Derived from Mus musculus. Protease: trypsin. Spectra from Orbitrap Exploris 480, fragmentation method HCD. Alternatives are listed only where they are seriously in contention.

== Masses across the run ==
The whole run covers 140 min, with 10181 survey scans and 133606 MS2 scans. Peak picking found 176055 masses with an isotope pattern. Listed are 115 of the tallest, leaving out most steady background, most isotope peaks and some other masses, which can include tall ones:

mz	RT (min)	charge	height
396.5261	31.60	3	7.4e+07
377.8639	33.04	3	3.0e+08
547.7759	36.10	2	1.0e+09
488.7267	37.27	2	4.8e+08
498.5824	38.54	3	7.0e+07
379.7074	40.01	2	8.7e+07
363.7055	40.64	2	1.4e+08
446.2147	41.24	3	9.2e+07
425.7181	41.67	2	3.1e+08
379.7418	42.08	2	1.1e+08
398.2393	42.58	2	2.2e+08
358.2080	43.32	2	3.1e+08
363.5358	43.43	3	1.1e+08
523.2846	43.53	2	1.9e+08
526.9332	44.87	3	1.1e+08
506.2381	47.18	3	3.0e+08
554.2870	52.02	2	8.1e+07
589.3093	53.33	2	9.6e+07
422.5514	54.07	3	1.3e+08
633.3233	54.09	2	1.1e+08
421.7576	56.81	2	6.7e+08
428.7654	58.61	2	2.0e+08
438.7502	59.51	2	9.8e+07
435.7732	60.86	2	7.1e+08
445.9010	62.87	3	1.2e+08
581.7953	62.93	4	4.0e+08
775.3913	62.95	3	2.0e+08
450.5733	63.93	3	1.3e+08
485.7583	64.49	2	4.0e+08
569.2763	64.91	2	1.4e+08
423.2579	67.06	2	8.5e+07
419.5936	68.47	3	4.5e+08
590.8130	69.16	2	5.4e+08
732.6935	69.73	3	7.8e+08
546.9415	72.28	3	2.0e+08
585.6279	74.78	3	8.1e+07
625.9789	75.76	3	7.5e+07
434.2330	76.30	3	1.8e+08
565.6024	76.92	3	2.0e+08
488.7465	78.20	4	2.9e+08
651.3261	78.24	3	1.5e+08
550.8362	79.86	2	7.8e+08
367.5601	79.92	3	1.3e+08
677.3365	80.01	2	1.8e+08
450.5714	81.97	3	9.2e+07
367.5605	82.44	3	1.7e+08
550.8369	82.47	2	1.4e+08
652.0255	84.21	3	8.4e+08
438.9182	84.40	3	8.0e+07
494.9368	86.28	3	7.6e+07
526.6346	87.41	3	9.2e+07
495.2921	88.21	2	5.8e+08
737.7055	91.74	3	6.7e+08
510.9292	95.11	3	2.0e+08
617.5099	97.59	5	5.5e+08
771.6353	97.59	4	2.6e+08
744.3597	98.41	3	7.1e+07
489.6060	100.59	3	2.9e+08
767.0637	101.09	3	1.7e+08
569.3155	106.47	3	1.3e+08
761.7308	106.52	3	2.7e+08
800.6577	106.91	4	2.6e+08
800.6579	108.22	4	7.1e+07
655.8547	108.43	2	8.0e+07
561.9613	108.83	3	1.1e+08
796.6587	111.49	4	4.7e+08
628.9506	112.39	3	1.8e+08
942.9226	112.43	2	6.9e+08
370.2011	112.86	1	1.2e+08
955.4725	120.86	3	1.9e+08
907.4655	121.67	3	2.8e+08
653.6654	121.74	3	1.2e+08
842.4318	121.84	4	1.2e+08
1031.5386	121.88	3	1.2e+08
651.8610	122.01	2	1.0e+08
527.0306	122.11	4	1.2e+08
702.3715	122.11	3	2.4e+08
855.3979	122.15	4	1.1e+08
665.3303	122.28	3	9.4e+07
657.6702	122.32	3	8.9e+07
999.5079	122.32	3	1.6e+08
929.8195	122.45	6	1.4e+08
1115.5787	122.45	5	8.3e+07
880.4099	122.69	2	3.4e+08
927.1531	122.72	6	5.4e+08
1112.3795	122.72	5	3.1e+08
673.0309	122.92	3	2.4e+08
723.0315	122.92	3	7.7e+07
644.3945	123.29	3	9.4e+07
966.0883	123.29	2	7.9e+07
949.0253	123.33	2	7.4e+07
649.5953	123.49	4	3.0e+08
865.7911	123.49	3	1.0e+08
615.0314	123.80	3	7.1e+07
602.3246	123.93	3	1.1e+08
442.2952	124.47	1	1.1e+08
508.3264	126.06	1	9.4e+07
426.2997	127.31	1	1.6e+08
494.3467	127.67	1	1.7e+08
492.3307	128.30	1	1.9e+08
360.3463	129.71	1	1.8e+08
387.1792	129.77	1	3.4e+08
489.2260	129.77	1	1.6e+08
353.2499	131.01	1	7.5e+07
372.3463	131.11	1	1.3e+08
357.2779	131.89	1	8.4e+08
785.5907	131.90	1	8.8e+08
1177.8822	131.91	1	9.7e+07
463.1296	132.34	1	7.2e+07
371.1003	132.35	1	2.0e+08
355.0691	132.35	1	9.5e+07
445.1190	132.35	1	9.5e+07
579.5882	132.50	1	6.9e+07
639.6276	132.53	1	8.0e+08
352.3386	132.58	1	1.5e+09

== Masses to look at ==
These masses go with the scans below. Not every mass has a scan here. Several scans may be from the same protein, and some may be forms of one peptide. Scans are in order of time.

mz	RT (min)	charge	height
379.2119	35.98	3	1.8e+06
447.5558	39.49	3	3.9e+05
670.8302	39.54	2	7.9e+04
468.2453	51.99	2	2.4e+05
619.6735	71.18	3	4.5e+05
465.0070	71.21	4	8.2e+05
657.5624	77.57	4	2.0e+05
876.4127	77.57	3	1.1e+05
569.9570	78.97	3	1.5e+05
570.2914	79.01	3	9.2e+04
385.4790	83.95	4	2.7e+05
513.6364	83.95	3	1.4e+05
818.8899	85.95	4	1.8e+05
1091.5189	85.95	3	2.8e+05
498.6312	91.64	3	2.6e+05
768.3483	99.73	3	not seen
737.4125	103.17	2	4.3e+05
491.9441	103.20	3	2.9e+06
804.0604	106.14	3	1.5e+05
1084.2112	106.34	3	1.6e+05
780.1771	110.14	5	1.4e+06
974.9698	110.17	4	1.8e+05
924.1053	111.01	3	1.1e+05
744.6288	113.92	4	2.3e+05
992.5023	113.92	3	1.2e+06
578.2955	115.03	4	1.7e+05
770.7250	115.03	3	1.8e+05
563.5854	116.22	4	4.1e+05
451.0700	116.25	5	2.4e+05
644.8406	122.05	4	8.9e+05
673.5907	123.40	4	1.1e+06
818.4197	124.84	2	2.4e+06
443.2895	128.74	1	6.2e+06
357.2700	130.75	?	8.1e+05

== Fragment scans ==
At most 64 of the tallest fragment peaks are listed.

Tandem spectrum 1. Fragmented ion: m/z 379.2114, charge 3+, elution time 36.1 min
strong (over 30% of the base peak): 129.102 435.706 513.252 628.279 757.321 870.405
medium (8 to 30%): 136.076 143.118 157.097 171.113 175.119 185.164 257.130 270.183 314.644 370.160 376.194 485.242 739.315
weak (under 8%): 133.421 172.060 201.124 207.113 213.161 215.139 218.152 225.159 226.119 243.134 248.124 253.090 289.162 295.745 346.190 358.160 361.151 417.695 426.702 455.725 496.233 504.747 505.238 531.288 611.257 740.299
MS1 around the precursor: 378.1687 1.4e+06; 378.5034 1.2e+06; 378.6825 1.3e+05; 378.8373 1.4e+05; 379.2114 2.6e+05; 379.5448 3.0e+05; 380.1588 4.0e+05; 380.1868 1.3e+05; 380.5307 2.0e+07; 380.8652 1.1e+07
Fragment annotation: no assignments
ID: unidentified

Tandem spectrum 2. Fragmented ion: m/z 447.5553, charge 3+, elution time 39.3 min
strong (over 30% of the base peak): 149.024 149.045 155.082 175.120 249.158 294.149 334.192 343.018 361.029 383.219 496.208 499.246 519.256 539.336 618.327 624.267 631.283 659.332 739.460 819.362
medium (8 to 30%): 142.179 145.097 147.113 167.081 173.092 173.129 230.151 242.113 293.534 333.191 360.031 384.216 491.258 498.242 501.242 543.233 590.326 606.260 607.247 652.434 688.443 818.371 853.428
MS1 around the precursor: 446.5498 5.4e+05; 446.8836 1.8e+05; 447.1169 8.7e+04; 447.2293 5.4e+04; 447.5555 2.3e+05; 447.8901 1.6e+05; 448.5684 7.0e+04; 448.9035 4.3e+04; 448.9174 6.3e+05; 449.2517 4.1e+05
Fragment annotation:
* 147.113 = y1
* 230.151 = y2-64
* 294.149 = y2
* 333.191 = b3
* 491.258 = a5
* 496.208 = y4
* 501.242 = b5-18
* 519.256 = b5
* 606.260 = y5-18
* 618.327 = b6
* 624.267 = y5
* 659.332 = y6-64
ID: KFGDAVVQSDM[+15.9949]K [99%]

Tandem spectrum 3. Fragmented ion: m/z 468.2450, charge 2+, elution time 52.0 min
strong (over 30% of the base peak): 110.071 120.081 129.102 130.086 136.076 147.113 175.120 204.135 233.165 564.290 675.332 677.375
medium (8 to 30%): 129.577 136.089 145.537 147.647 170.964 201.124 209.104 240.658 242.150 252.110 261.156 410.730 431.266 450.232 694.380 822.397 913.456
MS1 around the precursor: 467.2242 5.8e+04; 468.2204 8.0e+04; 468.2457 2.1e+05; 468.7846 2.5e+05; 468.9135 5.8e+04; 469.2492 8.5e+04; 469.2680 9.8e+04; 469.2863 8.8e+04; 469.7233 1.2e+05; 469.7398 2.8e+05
Fragment annotation:
* 120.081 = immonium F
* 129.102 = y1-18
* 130.086 = y1-17
* 147.113 = y1
* 233.165 = a2
* 261.156 = b2
* 431.266 = y4
* 675.332 = b6
* 822.397 = y7
ID: LFEDVANK [99%]

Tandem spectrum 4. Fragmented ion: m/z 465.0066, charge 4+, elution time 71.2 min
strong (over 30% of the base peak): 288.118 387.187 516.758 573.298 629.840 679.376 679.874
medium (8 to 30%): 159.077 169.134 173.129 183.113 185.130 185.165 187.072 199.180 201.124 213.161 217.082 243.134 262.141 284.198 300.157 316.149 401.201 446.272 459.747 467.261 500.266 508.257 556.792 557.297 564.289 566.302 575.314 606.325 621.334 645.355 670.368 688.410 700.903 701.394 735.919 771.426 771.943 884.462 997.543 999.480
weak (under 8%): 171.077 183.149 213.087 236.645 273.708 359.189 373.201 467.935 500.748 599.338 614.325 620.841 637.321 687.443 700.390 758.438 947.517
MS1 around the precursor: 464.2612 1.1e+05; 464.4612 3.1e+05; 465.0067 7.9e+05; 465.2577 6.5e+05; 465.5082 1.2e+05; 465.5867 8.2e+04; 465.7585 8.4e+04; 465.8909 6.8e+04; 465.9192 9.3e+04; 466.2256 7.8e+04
Fragment annotation:
* 159.077 = internal DA-28
* 173.129 = a2
* 183.113 = b2-18
* 185.130 = internal AI
* 185.165 = internal IV-28
* 187.072 = internal DA
* 201.124 = b2
* 213.161 = internal IV
* 217.082 = internal TD
* 262.141 = y2
* 284.198 = internal AIV
* 288.118 = internal TDA
* 300.157 = internal DAI
* 316.149 = b3
* 387.187 = b4
* 401.201 = internal TDAI
* 500.266 = b5
* 516.758 = y9^2
* 564.289 = y10-18^2
* 573.298 = y10^2
* 599.338 = b6
* 614.325 = y6-18
* 620.841 = y11-18^2
* 621.334 = y11-17^2
* 629.840 = y11^2
* 670.368 = y12-18^2
* 679.376 = y12^2
* 679.874 = y12^2 13C
* 735.919 = y13^2
* 771.426 = y14^2
ID: VTDAIVLLDREQGGKDK [99%]

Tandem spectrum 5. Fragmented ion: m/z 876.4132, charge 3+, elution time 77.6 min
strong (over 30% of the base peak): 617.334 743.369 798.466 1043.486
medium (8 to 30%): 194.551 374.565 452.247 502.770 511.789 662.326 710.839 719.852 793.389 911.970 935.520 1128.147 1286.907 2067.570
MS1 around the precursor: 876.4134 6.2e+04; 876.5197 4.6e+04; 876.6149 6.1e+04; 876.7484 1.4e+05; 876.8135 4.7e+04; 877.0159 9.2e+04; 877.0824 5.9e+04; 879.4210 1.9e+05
Fragment annotation:
* 502.770 = b9-18^2
* 511.789 = b9^2
* 662.326 = b12^2
* 710.839 = b13-17^2
* 743.369 = y6
* 798.466 = b7
* 935.520 = b8
* 1043.486 = y9
ID: GNLRPFIHSADDNFGQDPNIEDR [90%]

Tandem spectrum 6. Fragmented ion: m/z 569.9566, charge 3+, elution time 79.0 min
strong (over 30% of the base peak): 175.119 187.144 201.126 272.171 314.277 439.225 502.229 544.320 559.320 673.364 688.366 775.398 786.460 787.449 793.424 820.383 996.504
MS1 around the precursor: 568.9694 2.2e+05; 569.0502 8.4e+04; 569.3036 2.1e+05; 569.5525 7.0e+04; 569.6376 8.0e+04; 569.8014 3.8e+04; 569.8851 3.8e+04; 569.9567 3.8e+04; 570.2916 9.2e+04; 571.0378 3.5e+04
Fragment annotation:
* 175.119 = y1
* 272.171 = y2
* 559.320 = y5
* 688.366 = y6
* 775.398 = y7
* 820.383 = b7
ID: KEFSVNDLSESSIPR [90%]

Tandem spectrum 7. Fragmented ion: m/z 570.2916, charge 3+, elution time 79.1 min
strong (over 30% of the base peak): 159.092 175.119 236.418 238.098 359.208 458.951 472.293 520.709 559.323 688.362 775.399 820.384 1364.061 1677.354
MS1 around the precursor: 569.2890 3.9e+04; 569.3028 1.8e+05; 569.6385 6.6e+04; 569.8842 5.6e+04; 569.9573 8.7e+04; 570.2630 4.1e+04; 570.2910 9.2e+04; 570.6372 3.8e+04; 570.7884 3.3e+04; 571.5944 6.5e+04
Fragment annotation:
* 175.119 = y1
* 472.293 = y4
* 559.323 = y5
* 688.362 = y6
* 775.399 = y7
* 820.384 = b7
ID: KEFSVNDLSESSIPR at M+1 [90%]

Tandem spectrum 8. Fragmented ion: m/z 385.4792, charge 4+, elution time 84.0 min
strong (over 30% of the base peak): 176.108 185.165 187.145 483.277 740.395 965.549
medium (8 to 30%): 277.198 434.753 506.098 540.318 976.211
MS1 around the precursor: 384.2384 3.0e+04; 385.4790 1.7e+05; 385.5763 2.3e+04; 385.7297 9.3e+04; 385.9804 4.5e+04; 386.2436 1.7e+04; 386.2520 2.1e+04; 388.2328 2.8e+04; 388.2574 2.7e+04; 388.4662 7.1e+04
Fragment annotation:
* 434.753 = y7^2
* 483.277 = y8^2
* 740.395 = y6
* 965.549 = y8
ID: FTLVLPKEEVHVK [90%]

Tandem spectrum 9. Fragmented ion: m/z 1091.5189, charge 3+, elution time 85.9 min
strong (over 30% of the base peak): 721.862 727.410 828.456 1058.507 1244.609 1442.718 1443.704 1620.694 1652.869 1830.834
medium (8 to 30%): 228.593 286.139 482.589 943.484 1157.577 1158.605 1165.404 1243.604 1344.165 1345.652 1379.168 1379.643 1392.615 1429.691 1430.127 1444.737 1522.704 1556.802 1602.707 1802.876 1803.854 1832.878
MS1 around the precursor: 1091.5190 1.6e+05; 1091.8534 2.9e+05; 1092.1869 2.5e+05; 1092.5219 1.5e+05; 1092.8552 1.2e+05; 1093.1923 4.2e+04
Fragment annotation:
* 286.139 = b3
* 721.862 = y13^2
* 727.410 = y6
* 828.456 = y7
* 943.484 = y8
* 1058.507 = y9
* 1157.577 = y10
* 1244.609 = y11
* 1345.652 = y12
* 1379.168 = y26^2
* 1429.691 = y27^2
* 1442.718 = y13
* 1522.704 = y29^2
* 1602.707 = b16-18
* 1620.694 = b16
* 1652.869 = y15
* 1830.834 = b18
ID: LDGETASDSESRAETAPLPTSVDDTPEVLNR [90%]

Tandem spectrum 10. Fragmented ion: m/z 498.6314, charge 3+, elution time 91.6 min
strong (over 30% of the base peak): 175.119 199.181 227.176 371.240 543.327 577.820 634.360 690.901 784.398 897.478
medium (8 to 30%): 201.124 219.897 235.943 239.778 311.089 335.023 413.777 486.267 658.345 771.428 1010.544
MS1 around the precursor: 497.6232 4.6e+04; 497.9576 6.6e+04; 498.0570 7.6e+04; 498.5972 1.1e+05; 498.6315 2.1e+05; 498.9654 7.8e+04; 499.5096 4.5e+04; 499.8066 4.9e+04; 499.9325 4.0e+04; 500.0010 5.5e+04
Fragment annotation:
* 175.119 = y1
* 199.181 = a2
* 227.176 = b2
* 371.240 = y3
* 486.267 = y4
* 577.820 = y10^2
* 634.360 = y11^2
* 690.901 = y12^2
ID: LLLLLNRGDDPVR [99%]

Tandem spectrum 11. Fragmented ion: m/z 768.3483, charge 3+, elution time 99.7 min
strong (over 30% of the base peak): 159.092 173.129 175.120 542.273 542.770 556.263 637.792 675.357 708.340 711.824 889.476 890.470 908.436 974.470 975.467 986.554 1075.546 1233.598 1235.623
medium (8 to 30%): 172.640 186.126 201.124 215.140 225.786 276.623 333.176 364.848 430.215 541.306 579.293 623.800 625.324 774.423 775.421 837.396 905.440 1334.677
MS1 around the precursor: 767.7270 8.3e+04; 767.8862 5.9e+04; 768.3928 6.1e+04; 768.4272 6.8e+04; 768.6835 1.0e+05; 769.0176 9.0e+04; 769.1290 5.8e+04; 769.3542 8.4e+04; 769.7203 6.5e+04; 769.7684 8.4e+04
Fragment annotation:
* 333.176 = y3
* 579.293 = b6
* 708.340 = b7
* 837.396 = y7
* 908.436 = y8
ID: VAAHEAEEESDNIAEDFLEGK [90%]

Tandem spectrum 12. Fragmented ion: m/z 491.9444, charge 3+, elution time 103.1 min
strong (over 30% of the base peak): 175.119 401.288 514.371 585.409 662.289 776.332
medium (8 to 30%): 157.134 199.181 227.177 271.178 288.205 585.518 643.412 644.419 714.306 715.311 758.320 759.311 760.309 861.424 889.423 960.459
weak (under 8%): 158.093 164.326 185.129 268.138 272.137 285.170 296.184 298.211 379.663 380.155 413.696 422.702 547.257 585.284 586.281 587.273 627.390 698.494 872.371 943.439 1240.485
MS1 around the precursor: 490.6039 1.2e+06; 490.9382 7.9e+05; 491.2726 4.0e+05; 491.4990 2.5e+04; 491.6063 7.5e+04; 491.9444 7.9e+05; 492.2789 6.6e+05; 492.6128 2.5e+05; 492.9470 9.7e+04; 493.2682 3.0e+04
Fragment annotation:
* 157.134 = internal LA-28
* 158.093 = y1-17
* 175.119 = y1
* 185.129 = internal LA
* 199.181 = internal IL-28
* 227.177 = internal IL
* 268.138 = b2-17
* 271.178 = y2-17
* 285.170 = b2
* 288.205 = y2
* 298.211 = internal LAI
* 379.663 = b6-18^2
* 380.155 = b6-17^2
* 401.288 = y3
* 514.371 = y4
* 547.257 = b4
* 585.409 = y5
* 662.289 = b5
* 698.494 = y6
* 758.320 = b6-18
* 759.311 = b6-17
* 776.332 = b6
* 861.424 = a7
* 889.423 = b7
* 943.439 = b8-17
* 960.459 = b8
ID: QRFDDNLAILLR [99%]

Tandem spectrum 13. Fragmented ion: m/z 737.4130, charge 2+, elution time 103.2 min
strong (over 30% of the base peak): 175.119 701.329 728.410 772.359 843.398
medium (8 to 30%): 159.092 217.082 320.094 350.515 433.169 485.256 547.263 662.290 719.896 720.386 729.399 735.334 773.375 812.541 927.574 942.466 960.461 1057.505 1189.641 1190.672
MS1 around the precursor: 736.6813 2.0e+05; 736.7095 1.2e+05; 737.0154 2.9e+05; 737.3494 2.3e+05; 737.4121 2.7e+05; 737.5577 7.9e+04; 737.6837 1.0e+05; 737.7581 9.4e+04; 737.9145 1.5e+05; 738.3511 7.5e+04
Same neutral mass as scan 12, at another charge and at about the same time. Shared peaks include that scan's b4, b5, b8 and y1.
Fragment annotation:
* 175.119 = y1
* 547.263 = b4
* 662.290 = b5
* 728.410 = p-18^2
* 812.541 = y7
* 927.574 = y8
* 960.461 = b8
* 1189.641 = y10
ID: QRFDDNLAILLR [90%]
Probable co-eluting peptide: AGYTDQVVIGM[+15.9949]DVAASEFYR, charge 3, m/z 736.68; its peaks: y5 701.329, b7 735.334, y6 772.359, y7 843.398, y8 942.466

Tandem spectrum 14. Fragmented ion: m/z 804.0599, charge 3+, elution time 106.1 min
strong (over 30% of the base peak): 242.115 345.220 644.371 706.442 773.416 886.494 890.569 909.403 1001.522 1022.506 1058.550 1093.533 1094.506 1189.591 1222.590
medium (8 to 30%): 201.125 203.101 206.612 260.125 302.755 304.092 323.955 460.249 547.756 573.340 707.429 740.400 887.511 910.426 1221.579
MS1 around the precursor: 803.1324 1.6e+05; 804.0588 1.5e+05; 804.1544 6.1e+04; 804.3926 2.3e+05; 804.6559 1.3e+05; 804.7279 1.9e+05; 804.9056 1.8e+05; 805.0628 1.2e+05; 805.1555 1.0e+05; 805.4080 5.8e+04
Fragment annotation:
* 345.220 = y3
* 460.249 = y4
* 573.340 = y5
* 644.371 = y6
* 773.416 = y7
* 886.494 = y8
* 909.403 = b8
* 910.426 = b17-18^2
* 1001.522 = y9
* 1022.506 = b9
* 1058.550 = y10
* 1093.533 = b10
* 1189.591 = y11
* 1221.579 = b11
* 1222.590 = b11 13C
ID: DGETIHQQLAQMGDLEAIDVAR [99%]

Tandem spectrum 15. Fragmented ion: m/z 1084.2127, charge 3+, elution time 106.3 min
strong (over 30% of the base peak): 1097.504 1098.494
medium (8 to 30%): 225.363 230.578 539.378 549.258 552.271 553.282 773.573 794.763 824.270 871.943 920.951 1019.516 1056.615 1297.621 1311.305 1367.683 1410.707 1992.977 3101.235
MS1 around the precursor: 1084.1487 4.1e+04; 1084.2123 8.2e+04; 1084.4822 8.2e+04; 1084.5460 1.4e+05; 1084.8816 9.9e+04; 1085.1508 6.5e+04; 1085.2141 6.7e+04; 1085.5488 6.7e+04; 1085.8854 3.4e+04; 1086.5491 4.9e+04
Fragment annotation:
* 549.258 = y9^2
* 1019.516 = b19-17^2
* 1097.504 = y9
* 1297.621 = y11
* 1410.707 = y12
ID: M[+15.9949]KEIAEAYLGHPVTNAVITVPAYFNDSQR [60%]

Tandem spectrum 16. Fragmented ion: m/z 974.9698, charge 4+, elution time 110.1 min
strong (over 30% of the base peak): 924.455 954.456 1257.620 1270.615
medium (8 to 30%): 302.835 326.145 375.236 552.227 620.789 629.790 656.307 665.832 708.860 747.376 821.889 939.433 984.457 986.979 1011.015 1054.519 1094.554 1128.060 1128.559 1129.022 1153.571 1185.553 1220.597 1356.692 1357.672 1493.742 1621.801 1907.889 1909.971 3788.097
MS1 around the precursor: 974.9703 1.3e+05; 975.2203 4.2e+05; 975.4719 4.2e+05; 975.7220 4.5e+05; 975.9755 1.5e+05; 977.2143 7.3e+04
Fragment annotation:
* 326.145 = b3
* 375.236 = y3
* 552.227 = internal PGMEH
* 620.789 = b12-18^2
* 629.790 = b12^2
* 656.307 = b6
* 747.376 = y13^2
* 821.889 = b16^2
* 924.455 = y8
* 954.456 = y17^2
* 986.979 = b19-17^2
* 1011.015 = y18^2
* 1054.519 = y19^2
* 1094.554 = y10
* 1128.060 = y20^2
* 1128.559 = y20^2 13C
* 1129.022 = b22-18^2
* 1185.553 = y21^2
* 1257.620 = y11
* 1270.615 = y23^2
* 1356.692 = y12
* 1493.742 = y13
* 1907.889 = y17
ID: THSDSKPYGPTSVGLDFSLPGMEHVYGIPEHADSLR [90%]

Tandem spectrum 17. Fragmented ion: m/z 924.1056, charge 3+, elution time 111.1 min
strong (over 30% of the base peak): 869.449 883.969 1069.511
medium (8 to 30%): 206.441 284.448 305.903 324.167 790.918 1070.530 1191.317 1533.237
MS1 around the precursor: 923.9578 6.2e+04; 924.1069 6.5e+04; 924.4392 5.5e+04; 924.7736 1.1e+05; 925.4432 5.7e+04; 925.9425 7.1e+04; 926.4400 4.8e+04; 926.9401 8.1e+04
Fragment annotation:
* 869.449 = y8
* 1069.511 = b10
ID: VSDDTVMHLATAEALM[+15.9949]EAGQSPDLPR [35%] / VSDDTVM[+15.9949]HLATAEALMEAGQSPDLPR [25%]

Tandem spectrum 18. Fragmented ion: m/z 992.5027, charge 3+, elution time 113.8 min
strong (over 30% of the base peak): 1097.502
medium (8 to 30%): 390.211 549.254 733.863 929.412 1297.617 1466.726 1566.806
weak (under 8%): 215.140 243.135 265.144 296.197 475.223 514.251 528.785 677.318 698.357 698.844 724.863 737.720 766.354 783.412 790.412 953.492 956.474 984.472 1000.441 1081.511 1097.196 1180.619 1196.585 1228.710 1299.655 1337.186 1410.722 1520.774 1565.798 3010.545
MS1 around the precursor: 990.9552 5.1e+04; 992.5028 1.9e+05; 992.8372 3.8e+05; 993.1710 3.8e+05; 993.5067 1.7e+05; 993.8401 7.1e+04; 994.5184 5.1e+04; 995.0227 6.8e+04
Fragment annotation:
* 215.140 = a2
* 243.135 = b2
* 390.211 = y3
* 514.251 = b5
* 549.254 = y9^2
* 677.318 = b6
* 698.357 = b13^2
* 724.863 = b14-18^2
* 733.863 = b14^2
* 766.354 = y6
* 783.412 = b15^2
* 790.412 = b7
* 929.412 = y7
* 984.472 = b9
* 1000.441 = y8
* 1081.511 = b10
* 1097.502 = y9
* 1180.619 = b11
* 1196.585 = y10
* 1297.617 = y11
* 1337.186 = b25^2
* 1410.722 = y12
* 1466.726 = b14
* 1565.798 = b15
* 1566.806 = b15 13C
ID: EIAEAYLGHPVTNAVITVPAYFNDSQR [99%]

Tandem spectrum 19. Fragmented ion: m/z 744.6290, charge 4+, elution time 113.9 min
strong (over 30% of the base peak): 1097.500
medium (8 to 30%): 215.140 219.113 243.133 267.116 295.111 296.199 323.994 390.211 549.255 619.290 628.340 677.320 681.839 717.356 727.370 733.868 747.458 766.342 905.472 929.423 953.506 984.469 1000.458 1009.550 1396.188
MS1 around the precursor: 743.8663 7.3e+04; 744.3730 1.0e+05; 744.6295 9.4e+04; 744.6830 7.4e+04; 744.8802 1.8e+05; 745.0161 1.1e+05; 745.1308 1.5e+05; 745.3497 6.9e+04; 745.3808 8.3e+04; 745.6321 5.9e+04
Same neutral mass as scan 18, at another charge and at about the same time. The peaks in common include that scan's b9, b14^2, y3, y6, y7, y8, y9 and y9^2.
Fragment annotation:
* 215.140 = a2
* 243.133 = b2
* 390.211 = y3
* 549.255 = y9^2
* 619.290 = y5
* 677.320 = b6
* 733.868 = b14^2
* 766.342 = y6
* 929.423 = y7
* 984.469 = b9
* 1000.458 = y8
* 1097.500 = y9
ID: EIAEAYLGHPVTNAVITVPAYFNDSQR [90%]

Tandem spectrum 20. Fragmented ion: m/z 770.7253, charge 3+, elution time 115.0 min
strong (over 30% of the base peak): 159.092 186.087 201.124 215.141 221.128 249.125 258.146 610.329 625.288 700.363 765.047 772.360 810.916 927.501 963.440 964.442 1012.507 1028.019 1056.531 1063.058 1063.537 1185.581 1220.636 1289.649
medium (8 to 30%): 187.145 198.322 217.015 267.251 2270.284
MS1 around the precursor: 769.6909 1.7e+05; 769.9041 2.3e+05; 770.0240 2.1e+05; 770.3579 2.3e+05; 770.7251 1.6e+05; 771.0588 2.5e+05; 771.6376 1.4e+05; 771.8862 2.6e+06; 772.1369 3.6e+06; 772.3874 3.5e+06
Fragment annotation:
* 186.087 = b2
* 258.146 = y2-18
* 700.363 = y6
* 765.047 = p-17^3
* 927.501 = y8
* 1012.507 = b9
* 1056.531 = y9
* 1185.581 = y10
ID: NAALERVEELEENISHLSEK [90%]

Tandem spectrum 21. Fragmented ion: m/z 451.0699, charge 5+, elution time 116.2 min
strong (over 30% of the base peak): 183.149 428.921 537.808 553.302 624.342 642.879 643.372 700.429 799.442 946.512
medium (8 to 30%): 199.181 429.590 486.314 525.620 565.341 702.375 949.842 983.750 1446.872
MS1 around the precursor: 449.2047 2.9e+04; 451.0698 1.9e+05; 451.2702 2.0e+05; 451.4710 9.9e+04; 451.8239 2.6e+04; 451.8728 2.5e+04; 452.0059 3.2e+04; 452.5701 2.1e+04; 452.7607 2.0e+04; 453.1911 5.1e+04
Fragment annotation:
* 428.921 = y11^3
* 537.808 = y9^2
* 553.302 = b5-18
* 565.341 = y5
* 624.342 = b6-18
* 642.879 = y11^2
* 799.442 = y7
* 946.512 = y8
ID: EALKEAVILPIKFPHLFTGK [90%]

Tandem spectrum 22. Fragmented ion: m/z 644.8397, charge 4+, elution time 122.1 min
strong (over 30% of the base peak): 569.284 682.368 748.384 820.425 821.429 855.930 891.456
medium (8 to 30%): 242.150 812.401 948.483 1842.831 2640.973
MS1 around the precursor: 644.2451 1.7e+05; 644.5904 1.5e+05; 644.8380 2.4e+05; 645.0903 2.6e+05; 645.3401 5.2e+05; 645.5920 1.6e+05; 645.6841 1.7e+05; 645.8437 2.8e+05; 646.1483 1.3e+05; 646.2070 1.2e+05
Fragment annotation:
* 569.284 = b4
* 682.368 = b5
* 748.384 = y12^2
* 855.930 = y14^2
* 891.456 = y15^2
ID: REPWLLASQYQDAIRDALFQR [90%]

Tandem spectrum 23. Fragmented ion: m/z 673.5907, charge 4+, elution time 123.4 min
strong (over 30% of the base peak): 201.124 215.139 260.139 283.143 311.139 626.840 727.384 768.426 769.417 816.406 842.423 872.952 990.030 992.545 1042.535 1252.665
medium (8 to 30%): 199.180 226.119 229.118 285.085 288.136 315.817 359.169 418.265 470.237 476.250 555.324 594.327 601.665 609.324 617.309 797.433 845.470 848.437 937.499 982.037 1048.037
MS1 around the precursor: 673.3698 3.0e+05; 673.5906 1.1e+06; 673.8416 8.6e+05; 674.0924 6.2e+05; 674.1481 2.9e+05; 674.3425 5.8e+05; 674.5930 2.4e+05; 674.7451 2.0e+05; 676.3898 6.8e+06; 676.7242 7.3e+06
Fragment annotation:
* 201.124 = y4-17^2
* 283.143 = a2
* 311.139 = b2
* 418.265 = y4
* 470.237 = internal DPTR
* 555.324 = y5
* 594.327 = y15^3
* 626.840 = y11^2
* 727.384 = internal PTRFPQ
* 816.406 = b13-18^2
* 990.030 = y17^2
* 1042.535 = y9
* 1252.665 = y11
ID: YFTWDPTRFPQPLNMLEHLASK [90%]

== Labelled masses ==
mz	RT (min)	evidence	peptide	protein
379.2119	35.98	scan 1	unknown	-
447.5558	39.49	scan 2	KFGDAVVQSDM[+15.9949]K	Hspa1a (or a close relative)
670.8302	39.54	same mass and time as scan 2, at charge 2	KFGDAVVQSDM[+15.9949]K	Hspa1a (or a close relative)
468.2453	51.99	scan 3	LFEDVANK	Usp47
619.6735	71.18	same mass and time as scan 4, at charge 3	VTDAIVLLDREQGGKDK	Umps
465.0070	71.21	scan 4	VTDAIVLLDREQGGKDK	Umps
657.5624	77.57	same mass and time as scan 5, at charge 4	GNLRPFIHSADDNFGQDPNIEDR	Stap1
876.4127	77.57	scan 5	GNLRPFIHSADDNFGQDPNIEDR	Stap1
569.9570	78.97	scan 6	KEFSVNDLSESSIPR	Mospd2
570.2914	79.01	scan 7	KEFSVNDLSESSIPR at M+1	Mospd2
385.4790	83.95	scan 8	FTLVLPKEEVHVK	Stap1
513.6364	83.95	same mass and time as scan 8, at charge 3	FTLVLPKEEVHVK	Stap1
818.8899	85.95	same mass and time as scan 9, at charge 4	LDGETASDSESRAETAPLPTSVDDTPEVLNR	Cds2
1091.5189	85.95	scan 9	LDGETASDSESRAETAPLPTSVDDTPEVLNR	Cds2
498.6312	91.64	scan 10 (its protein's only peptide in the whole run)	LLLLLNRGDDPVR	Nckipsd (rests on one peptide)
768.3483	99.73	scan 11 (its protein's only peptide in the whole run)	VAAHEAEEESDNIAEDFLEGK	Vps37a (rests on one peptide)
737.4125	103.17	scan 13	QRFDDNLAILLR	Trex1
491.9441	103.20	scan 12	QRFDDNLAILLR	Trex1
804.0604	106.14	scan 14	DGETIHQQLAQMGDLEAIDVAR	Adprh
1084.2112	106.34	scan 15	M[+15.9949]KEIAEAYLGHPVTNAVITVPAYFNDSQR (uncertain)	Hspa1a (or a close relative), if the peptide is right
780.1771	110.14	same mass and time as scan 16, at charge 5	THSDSKPYGPTSVGLDFSLPGMEHVYGIPEHADSLR	Ganab
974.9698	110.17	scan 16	THSDSKPYGPTSVGLDFSLPGMEHVYGIPEHADSLR	Ganab
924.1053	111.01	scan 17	VSDDTVMHLATAEALM[+15.9949]EAGQSPDLPR (only a guess)	Adprh, if the peptide is right
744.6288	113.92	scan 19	EIAEAYLGHPVTNAVITVPAYFNDSQR	Hspa1a (or a close relative)
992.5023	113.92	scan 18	EIAEAYLGHPVTNAVITVPAYFNDSQR	Hspa1a (or a close relative)
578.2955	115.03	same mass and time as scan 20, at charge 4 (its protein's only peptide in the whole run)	NAALERVEELEENISHLSEK	Fmnl2 (rests on one peptide)
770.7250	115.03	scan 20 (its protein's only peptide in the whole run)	NAALERVEELEENISHLSEK	Fmnl2 (rests on one peptide)
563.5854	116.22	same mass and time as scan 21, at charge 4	EALKEAVILPIKFPHLFTGK	Vps4b (or a close relative)
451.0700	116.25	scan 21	EALKEAVILPIKFPHLFTGK	Vps4b (or a close relative)
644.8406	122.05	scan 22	REPWLLASQYQDAIRDALFQR	Ganab
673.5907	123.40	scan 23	YFTWDPTRFPQPLNMLEHLASK	Ganab
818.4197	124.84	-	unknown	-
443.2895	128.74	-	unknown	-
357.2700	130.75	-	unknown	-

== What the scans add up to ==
- Scans 2, 18 and 19: 2 peptides of Heat shock 70 kDa protein 1A (Hspa1a, Q61696). These scans cover residues 77-88 and 129-155 of its 641 residues. Each could also come from a close relative. Scan 15 may belong here too.
- Scans 5 and 8: 2 peptides of Signal-transducing adaptor protein 1 (Stap1, Q9JM90). These scans cover residues 90-102 and 264-286 of its 297 residues.
- Scans 16, 22 and 23: 3 peptides of Neutral alpha-glucosidase AB (Ganab, Q8BHN3). These scans cover residues 232-267, 438-459 and 684-704 of its 944 residues.